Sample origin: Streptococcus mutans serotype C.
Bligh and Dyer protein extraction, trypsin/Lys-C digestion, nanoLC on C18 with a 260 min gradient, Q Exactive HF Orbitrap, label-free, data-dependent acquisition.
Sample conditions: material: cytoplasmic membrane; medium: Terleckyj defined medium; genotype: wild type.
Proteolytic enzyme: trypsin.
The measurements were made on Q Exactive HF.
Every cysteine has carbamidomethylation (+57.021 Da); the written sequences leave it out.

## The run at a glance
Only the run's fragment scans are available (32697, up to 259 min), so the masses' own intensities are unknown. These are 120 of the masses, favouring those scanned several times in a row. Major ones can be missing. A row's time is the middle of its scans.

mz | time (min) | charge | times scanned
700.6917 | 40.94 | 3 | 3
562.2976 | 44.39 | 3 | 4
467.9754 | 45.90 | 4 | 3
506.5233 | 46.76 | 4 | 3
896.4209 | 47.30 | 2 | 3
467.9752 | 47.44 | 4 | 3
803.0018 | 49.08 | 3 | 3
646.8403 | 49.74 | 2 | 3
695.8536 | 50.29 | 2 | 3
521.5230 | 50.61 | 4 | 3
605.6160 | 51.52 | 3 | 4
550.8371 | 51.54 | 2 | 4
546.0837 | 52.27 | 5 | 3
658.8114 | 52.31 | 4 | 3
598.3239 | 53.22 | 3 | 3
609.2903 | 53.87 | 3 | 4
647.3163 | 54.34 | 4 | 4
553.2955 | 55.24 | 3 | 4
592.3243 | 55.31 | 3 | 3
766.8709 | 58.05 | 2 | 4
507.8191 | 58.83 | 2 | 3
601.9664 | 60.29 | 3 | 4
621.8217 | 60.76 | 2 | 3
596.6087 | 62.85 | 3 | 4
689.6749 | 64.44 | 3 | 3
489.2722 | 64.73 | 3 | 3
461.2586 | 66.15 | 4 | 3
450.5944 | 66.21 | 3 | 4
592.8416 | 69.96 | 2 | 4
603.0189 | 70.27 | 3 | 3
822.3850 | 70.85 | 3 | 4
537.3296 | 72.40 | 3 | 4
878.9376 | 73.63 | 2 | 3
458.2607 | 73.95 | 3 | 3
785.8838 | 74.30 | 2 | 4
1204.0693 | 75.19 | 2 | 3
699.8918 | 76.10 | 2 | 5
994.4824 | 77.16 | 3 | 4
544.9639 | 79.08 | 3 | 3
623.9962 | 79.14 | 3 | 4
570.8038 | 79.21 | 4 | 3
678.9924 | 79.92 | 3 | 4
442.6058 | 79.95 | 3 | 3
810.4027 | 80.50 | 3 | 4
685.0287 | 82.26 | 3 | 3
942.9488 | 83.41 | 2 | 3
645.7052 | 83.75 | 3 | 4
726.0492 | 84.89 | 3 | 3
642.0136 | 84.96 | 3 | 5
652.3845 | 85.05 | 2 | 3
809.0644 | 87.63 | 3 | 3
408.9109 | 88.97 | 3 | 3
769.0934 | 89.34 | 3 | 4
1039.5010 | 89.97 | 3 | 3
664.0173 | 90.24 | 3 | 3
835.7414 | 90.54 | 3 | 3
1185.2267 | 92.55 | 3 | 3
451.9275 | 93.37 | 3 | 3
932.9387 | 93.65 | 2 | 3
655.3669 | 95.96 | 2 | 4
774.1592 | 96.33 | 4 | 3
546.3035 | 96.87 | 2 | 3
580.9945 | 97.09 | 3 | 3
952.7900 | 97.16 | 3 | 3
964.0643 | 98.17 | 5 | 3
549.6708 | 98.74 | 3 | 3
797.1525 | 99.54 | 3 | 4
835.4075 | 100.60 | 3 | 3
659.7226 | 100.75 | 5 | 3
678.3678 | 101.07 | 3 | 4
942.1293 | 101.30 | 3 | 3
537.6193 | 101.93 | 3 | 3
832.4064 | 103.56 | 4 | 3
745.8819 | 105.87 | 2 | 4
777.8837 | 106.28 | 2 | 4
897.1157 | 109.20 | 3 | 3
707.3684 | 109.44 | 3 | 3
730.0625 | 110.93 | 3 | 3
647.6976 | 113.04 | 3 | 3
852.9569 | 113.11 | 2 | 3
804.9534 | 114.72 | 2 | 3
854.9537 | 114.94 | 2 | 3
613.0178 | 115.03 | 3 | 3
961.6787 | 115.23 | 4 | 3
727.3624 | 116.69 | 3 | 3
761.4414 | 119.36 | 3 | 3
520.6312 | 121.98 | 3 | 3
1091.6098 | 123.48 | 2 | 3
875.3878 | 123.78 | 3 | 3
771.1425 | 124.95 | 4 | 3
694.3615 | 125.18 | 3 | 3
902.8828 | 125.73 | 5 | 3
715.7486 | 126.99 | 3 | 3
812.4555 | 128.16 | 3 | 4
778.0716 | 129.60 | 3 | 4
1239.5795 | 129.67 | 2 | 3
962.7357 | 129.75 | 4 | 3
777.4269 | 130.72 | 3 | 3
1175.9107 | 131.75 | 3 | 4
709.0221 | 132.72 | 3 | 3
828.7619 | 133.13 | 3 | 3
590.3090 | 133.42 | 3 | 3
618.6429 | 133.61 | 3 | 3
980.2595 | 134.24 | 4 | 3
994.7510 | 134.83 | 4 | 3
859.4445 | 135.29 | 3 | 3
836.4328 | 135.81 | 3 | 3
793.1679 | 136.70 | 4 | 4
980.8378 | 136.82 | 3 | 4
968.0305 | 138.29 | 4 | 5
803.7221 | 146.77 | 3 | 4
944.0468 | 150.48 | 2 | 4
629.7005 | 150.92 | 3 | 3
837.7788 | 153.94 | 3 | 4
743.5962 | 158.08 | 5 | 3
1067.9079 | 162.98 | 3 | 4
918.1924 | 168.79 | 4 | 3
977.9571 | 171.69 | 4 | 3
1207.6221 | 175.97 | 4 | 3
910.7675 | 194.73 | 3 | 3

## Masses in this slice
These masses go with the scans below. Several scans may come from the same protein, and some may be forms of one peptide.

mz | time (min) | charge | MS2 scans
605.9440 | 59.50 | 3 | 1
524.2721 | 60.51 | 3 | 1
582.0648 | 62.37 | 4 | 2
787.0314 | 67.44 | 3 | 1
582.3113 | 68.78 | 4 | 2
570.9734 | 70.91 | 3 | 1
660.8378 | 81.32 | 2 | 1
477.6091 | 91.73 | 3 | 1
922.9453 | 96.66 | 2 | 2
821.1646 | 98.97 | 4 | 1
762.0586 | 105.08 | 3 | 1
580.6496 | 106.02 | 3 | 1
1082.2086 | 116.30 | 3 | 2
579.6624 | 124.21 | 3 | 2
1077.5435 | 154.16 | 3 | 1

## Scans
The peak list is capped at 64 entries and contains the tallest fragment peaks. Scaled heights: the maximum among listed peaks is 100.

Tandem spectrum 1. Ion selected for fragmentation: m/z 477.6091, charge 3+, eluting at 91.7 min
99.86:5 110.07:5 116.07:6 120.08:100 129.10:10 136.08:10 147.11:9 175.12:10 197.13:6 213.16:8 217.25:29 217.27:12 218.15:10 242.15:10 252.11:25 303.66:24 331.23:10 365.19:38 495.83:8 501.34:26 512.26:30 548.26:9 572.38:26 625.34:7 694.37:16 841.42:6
Peak labels:
147.11  y1 +K
218.15  y2 +A
331.23  y3 +L
501.34  y5 +AV
572.38  y6 +A
252.11  b2 +NH
365.19  b3 +L
512.26  b4 +F
625.34  b5 +L
129.10  y1-18
694.37  b6-18
841.42  b7-18
213.16  int(VL)
242.15  int(AAV)
110.07  immonium H
120.08  immonium F
Interpretation: NHLFLSFAAVLAK - 99%
From: 7-cyano-7-deazaguanine synthase (queC, Q8DUK7)

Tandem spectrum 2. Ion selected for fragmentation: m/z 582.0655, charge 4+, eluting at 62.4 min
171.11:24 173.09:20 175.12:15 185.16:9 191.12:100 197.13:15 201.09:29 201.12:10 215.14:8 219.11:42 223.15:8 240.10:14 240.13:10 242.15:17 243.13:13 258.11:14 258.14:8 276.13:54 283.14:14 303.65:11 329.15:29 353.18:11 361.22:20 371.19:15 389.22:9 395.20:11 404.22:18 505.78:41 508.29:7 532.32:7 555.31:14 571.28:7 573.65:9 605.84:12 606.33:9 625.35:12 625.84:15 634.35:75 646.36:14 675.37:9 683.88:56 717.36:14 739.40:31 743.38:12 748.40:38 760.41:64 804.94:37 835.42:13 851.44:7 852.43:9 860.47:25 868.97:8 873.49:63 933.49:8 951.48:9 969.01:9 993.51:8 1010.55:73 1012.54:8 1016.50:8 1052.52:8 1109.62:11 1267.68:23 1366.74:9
Peak labels:
175.12  y1 +R
404.22  y3 +TQ
532.32  y4 +K
646.36  y5 +N
760.41  y6 +N
873.49  y7 +I
1010.55  y8 +H
505.78  y8(2+)
1109.62  y9 +V
555.31  y9(2+)
605.84  y10(2+) +T
1267.68  y11 +G
634.35  y11(2+)
683.88  y12(2+) +V
748.40  y13(2+) +E
804.94  y14(2+) +L
868.97  y15(2+) +Q
933.49  y16(2+) +E
969.01  y17(2+) +A
219.11  b2 +AF
276.13  b3 +G
389.22  b4 +I
717.36  b7 +AEQ
743.38  y6-17
625.35  y11-18(2+)
625.84  y11-17(2+)
675.37  y12-17(2+)
739.40  y13-18(2+)
860.47  y15-17(2+)
191.12  a2
361.22  a4
171.11  int(GI)
173.09  int(AE-28)
201.09  int(AE)
215.14  int(LE-28)
240.10  int(EQ-18)
240.13  int(VGT-18)
242.15  int(QL)
243.13  int(LE)
258.11  int(EQ)
258.14  int(VGT)
329.15  int(AEQ)
353.18  int(EQL-18)
371.19  int(EQL)
395.20  int(GTVH)
Interpretation: AFGIAEQLEVGTVHINNKTQR - 99%
From: NADP-dependent glyceraldehyde-3-phosphate dehydrogenase (gapN, Q59931)

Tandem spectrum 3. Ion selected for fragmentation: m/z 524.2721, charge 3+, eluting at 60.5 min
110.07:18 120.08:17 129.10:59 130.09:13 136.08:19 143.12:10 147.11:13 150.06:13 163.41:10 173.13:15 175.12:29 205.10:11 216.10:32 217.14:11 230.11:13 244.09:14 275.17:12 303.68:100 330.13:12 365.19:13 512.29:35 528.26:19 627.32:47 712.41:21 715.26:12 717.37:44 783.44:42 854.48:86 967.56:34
Peak labels:
175.12  y1 +R
512.29  y4 +HLS
712.41  y6 +SI
783.44  y7 +A
854.48  y8 +A
967.56  y9 +L
244.09  b2 +NE
216.10  a2
230.11  int(GAT)
110.07  immonium H
Interpretation: NEGATMLAASIHLSR - 99%
From: Alpha,alpha-phosphotrehalase (treC, A0AAX1K112)

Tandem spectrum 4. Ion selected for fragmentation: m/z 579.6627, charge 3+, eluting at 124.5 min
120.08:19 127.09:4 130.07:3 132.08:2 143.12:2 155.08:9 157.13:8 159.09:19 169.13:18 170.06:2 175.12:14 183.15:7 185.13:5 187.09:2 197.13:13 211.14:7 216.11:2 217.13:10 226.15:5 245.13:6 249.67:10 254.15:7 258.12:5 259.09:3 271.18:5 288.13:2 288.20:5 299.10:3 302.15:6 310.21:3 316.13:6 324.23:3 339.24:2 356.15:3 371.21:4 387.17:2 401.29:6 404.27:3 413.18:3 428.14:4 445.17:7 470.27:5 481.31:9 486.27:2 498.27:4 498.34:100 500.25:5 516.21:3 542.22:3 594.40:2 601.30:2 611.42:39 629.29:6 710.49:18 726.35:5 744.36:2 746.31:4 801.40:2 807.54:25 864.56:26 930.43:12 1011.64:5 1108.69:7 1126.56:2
Peak labels:
175.12  y1 +R
288.20  y2 +I
401.29  y3 +I
498.34  y4 +P
249.67  y4(2+)
611.42  y5 +L
710.49  y6 +V
807.54  y7 +P
404.27  y7(2+)
864.56  y8 +G
1011.64  y9 +F
1108.69  y10 +P
185.13  b2 +LA
371.21  b3 +W
500.25  b4 +E
629.29  b5 +E
726.35  b6 +P
930.43  b8 +FG
1126.56  b10 +PV
271.18  y2-17
481.31  y4-17
594.40  y5-17
157.13  a2
601.30  a5
127.09  int(GP-28)
155.08  int(GP)
169.13  int(PV-28)
183.15  int(LP-28)
197.13  int(PV)
211.14  int(LP)
217.13  int(PF-28)
245.13  int(PF)
254.15  int(GPV)
258.12  int(AW)
259.09  int(EE)
288.13  int(WE-28)
302.15  int(PFG)
310.21  int(PVL)
316.13  int(WE)
324.23  int(LPI)
356.15  int(EEP)
387.17  int(AWE)
445.17  int(WEE)
498.27  int(PFGPV)
516.21  int(AWEE)
542.22  int(WEEP)
120.08  immonium F
159.09  immonium W
Interpretation: LAWEEPFGPVLPIIR - 99%
From: NADP-dependent glyceraldehyde-3-phosphate dehydrogenase (gapN, Q59931)

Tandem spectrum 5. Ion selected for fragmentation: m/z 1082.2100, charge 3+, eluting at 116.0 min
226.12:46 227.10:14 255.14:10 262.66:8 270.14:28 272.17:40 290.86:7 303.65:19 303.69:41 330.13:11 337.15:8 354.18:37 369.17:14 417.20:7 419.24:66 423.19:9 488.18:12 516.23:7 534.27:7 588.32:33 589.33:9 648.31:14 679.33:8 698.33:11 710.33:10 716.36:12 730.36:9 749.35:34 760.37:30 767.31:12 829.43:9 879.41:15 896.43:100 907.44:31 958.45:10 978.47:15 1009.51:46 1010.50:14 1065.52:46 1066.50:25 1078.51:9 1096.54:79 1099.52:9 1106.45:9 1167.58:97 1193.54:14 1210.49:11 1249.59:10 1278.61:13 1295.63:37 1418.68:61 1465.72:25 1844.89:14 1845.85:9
Peak labels:
272.17  y2 +PR
419.24  y3 +F
534.27  y4 +D
648.31  y5 +N
749.35  y6 +T
896.43  y7 +F
1009.51  y8 +I
1096.54  y9 +S
1167.58  y10 +A
1295.63  y11 +Q
1844.89  y16
829.43  b8
255.14  y2-17
879.41  y7-17
1278.61  y11-17
978.47  y17-17(2+)
270.14  b3-18
698.33  b7-18
330.13  int(EEA)
417.20  int(TSVE)
Interpretation: VTSVEEAIEISNKSEYGLQASIFTNDFPR - 99%
From: NADP-dependent glyceraldehyde-3-phosphate dehydrogenase (gapN, Q59931)

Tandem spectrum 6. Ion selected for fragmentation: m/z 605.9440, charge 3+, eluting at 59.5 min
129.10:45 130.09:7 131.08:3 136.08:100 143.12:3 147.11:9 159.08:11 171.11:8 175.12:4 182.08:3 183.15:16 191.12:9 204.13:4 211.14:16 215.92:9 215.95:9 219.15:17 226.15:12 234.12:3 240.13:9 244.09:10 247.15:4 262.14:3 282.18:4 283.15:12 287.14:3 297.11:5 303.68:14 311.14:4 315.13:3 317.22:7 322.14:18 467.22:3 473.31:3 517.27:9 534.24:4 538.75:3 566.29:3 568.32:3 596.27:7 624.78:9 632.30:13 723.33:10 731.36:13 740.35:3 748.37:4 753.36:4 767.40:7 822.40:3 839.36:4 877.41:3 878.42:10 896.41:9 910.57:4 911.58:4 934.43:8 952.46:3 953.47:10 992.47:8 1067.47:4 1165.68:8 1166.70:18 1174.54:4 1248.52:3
Peak labels: -
Interpretation: unknown

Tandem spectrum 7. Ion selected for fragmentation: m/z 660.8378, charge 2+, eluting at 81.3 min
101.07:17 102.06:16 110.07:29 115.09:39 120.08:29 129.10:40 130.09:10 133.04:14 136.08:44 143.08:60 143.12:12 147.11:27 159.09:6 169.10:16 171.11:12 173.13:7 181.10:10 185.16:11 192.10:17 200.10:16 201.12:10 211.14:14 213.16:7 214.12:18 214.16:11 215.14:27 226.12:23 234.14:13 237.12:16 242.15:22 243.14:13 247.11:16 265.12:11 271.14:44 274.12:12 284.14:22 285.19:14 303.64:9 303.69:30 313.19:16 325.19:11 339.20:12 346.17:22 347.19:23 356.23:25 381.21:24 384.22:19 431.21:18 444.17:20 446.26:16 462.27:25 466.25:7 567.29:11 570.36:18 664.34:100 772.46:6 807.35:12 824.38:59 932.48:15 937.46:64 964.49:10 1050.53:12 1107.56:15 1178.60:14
Peak labels:
147.11  y1 +K
234.14  y2 +S
381.21  y3 +F
567.29  y4 +W
664.34  y5 +P
824.38  y6 +C
937.46  y7 +I
1050.53  y8 +I
1107.56  y9 +G
1178.60  y10 +A
143.08  b2 +AA
214.12  b3 +A
271.14  b4 +G
384.22  b5 +I
129.10  y1-18
130.09  y1-17
807.35  y6-17
115.09  a2
356.23  a5
143.12  int(GI-28)
171.11  int(GI)
200.10  int(AAG)
242.15  int(AGI)
274.12  int(IC)
284.14  int(PW)
313.19  int(AAGI)
431.21  int(PWF)
444.17  int(CPW)
120.08  immonium F
133.04  immonium C(cam)
159.09  immonium W
Interpretation: AAAGIICPWFSK - 90%
From: FAD-binding oxidoreductase (IGS65_001360, A0AAX1K337)
Another precursor seems to contribute: YTVLGDPTEACLNVVAEK [z=3] - b2 265.12, y3 347.19, y4 446.26, y7 772.46, y8 932.48

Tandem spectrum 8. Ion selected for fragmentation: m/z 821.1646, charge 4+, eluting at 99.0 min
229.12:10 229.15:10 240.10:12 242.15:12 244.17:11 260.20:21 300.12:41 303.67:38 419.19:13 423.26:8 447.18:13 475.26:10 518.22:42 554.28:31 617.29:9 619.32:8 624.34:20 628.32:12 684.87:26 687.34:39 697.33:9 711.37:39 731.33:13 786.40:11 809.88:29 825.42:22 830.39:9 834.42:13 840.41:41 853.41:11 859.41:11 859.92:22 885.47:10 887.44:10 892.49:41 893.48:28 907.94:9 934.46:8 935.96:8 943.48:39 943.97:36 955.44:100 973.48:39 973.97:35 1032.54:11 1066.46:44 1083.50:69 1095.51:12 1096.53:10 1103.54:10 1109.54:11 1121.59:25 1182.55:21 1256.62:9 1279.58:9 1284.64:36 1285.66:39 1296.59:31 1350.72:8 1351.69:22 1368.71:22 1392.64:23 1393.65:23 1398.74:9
Peak labels: -
Interpretation: no peptide assigned

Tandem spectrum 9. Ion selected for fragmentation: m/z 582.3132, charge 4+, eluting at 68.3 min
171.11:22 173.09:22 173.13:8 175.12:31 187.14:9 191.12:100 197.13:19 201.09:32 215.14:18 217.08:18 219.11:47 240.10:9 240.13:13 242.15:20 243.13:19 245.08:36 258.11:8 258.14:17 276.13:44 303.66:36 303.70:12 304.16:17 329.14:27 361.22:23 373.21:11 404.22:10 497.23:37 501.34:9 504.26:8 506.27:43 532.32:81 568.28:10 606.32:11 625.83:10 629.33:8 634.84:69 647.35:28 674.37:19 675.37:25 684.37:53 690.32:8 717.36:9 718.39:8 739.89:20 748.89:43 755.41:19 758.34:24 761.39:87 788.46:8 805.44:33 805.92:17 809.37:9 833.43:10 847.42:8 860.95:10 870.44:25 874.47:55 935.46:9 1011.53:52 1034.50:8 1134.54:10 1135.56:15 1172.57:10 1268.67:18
Compared with scan 2, this peptide measures about 0.99 Da heavier. Shared peaks include that scan's b2, b3, b7, y1, y3 and y4. Moved by the same mass, divided by the ion's charge: scan 2's y5 to 647.35, y6 to 761.39, y7 to 874.47, y8 to 1011.53, y8(2+) to 506.27.
Peak labels:
175.12  y1 +R
404.22  y3 +TQ
532.32  y4 +K
647.35  y5 +N[Deamidated]
761.39  y6 +N
874.47  y7 +I
1011.53  y8 +H
506.27  y8(2+)
1268.67  y11 +GTV
634.84  y11(2+)
684.37  y12(2+) +V
748.89  y13(2+) +E
805.44  y14(2+) +L
219.11  b2 +AF
276.13  b3 +G
717.36  b7
629.33  y5-18
625.83  y11-18(2+)
675.37  y12-18(2+)
739.89  y13-18(2+)
860.95  y15-17(2+)
191.12  a2
171.11  int(GI)
173.09  int(AE-28)
201.09  int(AE)
215.14  int(LE-28)
240.10  int(EQ-18)
242.15  int(QL)
243.13  int(LE)
258.11  int(EQ)
258.14  int(VGT)
329.14  int(AEQ)
Interpretation: AFGIAEQLEVGTVHINN[Deamidated]KTQR - 85%
From: NADP-dependent glyceraldehyde-3-phosphate dehydrogenase (gapN, Q59931)

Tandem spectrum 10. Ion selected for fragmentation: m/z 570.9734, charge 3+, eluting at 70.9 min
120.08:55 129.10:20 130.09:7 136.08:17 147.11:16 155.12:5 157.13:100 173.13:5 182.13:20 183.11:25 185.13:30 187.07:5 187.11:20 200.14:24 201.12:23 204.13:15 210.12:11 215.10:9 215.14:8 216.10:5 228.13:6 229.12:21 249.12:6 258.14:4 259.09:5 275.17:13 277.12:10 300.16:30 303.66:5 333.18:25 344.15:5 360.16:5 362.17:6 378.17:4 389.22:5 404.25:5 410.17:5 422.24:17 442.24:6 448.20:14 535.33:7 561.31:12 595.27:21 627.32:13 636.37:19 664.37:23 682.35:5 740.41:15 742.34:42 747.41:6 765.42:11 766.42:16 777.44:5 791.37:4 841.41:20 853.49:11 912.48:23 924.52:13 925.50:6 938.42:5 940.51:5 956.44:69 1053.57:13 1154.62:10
Peak labels:
147.11  y1 +K
442.24  y4 +SHA
627.32  y6 +NA
740.41  y7 +L
853.49  y8 +L
1053.57  y10 +EA
1154.62  y11 +T
229.12  b2 +VE
129.10  y1-18
130.09  y1-17
200.14  y2-18
201.12  a2
258.14  a3
Interpretation: VEGASLTEALLNASHAK - 99%
From: FAD-binding oxidoreductase (IGS65_001360, A0AAX1K337)
Another precursor seems to contribute: AIDVFFDGEK [z=2] - b2 185.13, b3 300.16, y3 333.18, y4 448.20, y5 595.27, y6 742.34, y7 841.41, y8 956.44

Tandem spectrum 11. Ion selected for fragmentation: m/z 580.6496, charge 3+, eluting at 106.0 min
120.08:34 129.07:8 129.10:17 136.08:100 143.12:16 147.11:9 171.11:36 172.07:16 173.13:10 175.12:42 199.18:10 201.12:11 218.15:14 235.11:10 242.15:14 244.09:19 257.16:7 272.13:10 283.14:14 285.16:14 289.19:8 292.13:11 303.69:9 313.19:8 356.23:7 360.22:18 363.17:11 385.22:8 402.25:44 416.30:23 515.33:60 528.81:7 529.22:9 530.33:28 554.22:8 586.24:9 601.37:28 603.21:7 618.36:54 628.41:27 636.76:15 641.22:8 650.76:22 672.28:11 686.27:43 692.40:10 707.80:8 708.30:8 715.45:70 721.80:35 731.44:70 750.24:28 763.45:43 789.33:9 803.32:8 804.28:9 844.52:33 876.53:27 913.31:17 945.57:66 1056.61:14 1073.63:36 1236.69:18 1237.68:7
Peak labels:
175.12  y1 +R
416.30  y3 +LK
618.36  y5 +SD
731.44  y6 +L
844.52  y7 +L
945.57  y8 +T
1073.63  y9 +Q
1236.69  y10 +Y
171.11  b2 +LG
242.15  b3 +A
257.16  y4-18(2+)
1056.61  y9-17
528.81  y9-17(2+)
143.12  a2
129.07  int(GA)
173.13  int(LS-28)
201.12  int(LS)
244.09  int(GAD)
292.13  int(YQ)
554.22  int(DFYQ)
120.08  immonium F
136.08  immonium Y
Interpretation: LGADFYQTLLSDLKR - 99%
From: FAD-binding oxidoreductase (IGS65_001360, A0AAX1K337)
Another precursor seems to contribute: M[Oxidation]PCTEDYLSLILNR [z=3] - y3 402.25, y4 515.33, y5 628.41, y6 715.45, b6 750.24, b7 913.31

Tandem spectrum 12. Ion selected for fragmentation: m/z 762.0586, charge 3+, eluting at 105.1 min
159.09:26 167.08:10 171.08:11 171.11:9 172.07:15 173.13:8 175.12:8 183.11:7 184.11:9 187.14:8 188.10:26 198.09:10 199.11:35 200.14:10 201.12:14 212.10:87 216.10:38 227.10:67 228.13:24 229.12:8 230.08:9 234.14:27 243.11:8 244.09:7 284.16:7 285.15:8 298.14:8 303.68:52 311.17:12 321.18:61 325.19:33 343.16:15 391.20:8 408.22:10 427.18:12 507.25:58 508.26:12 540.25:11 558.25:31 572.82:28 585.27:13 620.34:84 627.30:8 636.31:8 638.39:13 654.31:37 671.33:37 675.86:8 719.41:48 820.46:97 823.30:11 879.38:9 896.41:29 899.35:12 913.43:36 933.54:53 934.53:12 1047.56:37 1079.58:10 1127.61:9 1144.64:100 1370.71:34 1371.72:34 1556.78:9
Peak labels: -
Interpretation: no reliable match

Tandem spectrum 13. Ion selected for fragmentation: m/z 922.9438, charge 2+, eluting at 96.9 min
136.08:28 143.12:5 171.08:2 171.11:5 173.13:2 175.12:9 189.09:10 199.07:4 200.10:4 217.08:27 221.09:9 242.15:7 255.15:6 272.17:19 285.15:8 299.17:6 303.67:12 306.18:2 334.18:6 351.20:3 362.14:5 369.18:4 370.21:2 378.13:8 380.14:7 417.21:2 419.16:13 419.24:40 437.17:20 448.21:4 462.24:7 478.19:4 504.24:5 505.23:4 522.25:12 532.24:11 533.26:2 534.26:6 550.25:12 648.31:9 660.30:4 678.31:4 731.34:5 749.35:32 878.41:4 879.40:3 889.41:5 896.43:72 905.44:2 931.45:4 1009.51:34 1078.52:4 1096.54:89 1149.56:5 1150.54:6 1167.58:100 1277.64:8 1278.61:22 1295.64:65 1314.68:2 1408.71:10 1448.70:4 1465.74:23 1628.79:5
Compared with scan 5, this peptide measures about 1399.74 Da lighter. The peaks in common include scan 5's y2, y3, y4, y5, y7, y8, y10 and y11.
Peak labels:
175.12  y1 +R
272.17  y2 +P
419.24  y3 +F
534.26  y4 +D
648.31  y5 +N
896.43  y7 +FT
1009.51  y8 +I
1167.58  y10 +AS
1295.64  y11 +Q
1408.71  y12 +L
1465.74  y13 +G
217.08  b2 +SE
380.14  b3 +Y
437.17  b4 +G
550.25  b5 +L
678.31  b6 +Q
1096.54  b10
255.15  y2-17
878.41  y7-18
879.40  y7-17
1149.56  y10-18
1278.61  y11-17
1448.70  y13-17
199.07  b2-18
362.14  b3-18
419.16  b4-18
532.24  b5-18
660.30  b6-18
731.34  b7-18
931.45  b9-18
1078.52  b10-18
189.09  a2
522.25  a5
143.12  int(GL-28)
171.11  int(GL)
200.10  int(QA)
221.09  int(YG)
242.15  int(LQ)
299.17  int(GLQ)
334.18  int(YGL)
370.21  int(GLQA)
462.24  int(YGLQ)
478.19  int(FTND)
136.08  immonium Y
Interpretation: SEYGLQASIFTNDFPR - 99%
From: NADP-dependent glyceraldehyde-3-phosphate dehydrogenase (gapN, Q59931)

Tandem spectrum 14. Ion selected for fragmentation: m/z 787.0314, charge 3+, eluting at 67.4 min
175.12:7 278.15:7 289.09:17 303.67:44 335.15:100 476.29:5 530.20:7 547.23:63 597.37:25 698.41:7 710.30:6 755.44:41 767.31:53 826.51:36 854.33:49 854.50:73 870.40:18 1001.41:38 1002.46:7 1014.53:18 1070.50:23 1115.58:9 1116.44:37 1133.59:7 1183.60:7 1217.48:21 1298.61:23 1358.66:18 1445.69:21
Peak labels:
175.12  y1 +R
335.15  y2 +C
547.23  y4 +PD
710.30  y5 +Y
767.31  y6 +G
854.33  y7 +S
1001.41  y8 +F
1116.44  y9 +D
1217.48  y10 +T
597.37  b5
698.41  b6 +T
755.44  b7 +G
854.50  b8 +V
1014.53  b9 +C
1358.66  b12 +QTD
530.20  y4-17
826.51  a8
289.09  int(CQ)
Interpretation: IRDIVTGVCQTDFSGYPDCR - 99%
From: 7-cyano-7-deazaguanine synthase (queC, Q8DUK7)
Another precursor seems to contribute: KFDLSITQAEYMK [z=2] - y2 278.15, y7 870.40, b10 1133.59, y10 1183.60, y12 1445.69

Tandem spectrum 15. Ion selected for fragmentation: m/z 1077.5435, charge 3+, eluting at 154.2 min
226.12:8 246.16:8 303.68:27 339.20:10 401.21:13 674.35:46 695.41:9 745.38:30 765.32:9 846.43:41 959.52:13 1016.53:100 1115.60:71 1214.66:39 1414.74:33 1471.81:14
Peak labels:
246.16  y2 +AR
674.35  y6
745.38  y7 +A
846.43  y8 +T
959.52  y9 +I
1016.53  y10 +G
1115.60  y11 +V
1214.66  y12 +V
1471.81  y15 +GSL
765.32  b7-18
226.12  int(PQ)
339.20  int(PQL)
Interpretation: SMQTYTAFFNTEPQLGSLVVGITAGLEEAR - 90%
From: PTS system mannose/fructose/sorbose family transporter subunit IID (IGS65_008850, A0AAX1K1Z8)

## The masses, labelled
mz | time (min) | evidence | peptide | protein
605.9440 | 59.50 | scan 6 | no label | -
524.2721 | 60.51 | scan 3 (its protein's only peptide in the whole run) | NEGATMLAASIHLSR | treC (rests on one peptide)
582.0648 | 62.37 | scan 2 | AFGIAEQLEVGTVHINNKTQR | gapN
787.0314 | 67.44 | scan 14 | IRDIVTGVCQTDFSGYPDCR | queC
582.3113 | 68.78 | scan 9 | AFGIAEQLEVGTVHINN[Deamidated]KTQR | gapN
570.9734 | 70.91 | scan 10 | VEGASLTEALLNASHAK | FAD-binding oxidoreductase (A0AAX1K337)
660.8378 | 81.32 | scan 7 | AAAGIICPWFSK | FAD-binding oxidoreductase (A0AAX1K337)
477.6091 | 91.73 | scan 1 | NHLFLSFAAVLAK | queC
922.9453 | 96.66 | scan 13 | SEYGLQASIFTNDFPR | gapN
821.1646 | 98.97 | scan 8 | no label | -
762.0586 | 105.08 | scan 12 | no label | -
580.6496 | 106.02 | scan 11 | LGADFYQTLLSDLKR | FAD-binding oxidoreductase (A0AAX1K337)
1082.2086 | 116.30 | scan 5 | VTSVEEAIEISNKSEYGLQASIFTNDFPR | gapN
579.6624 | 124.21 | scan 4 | LAWEEPFGPVLPIIR | gapN
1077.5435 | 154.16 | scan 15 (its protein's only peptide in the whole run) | SMQTYTAFFNTEPQLGSLVVGITAGLEEAR | PTS system mannose/fructose/sorbose family transporter subunit IID (A0AAX1K1Z8) (rests on one peptide)

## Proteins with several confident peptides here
- Scans 1 and 14: 2 peptides of 7-cyano-7-deazaguanine synthase (queC, Q8DUK7). These scans cover residues 97-109 and 113-132 of its 217 residues.
- Scans 2, 4, 5, 9 and 13: 4 peptides of NADP-dependent glyceraldehyde-3-phosphate dehydrogenase (gapN, Q59931). These scans cover residues 373-437 of its 475 residues.
- Scans 7, 10 and 11: 3 peptides of FAD-binding oxidoreductase (IGS65_001360, A0AAX1K337). These scans cover residues 41-52, 64-78 and 151-167 of its 367 residues.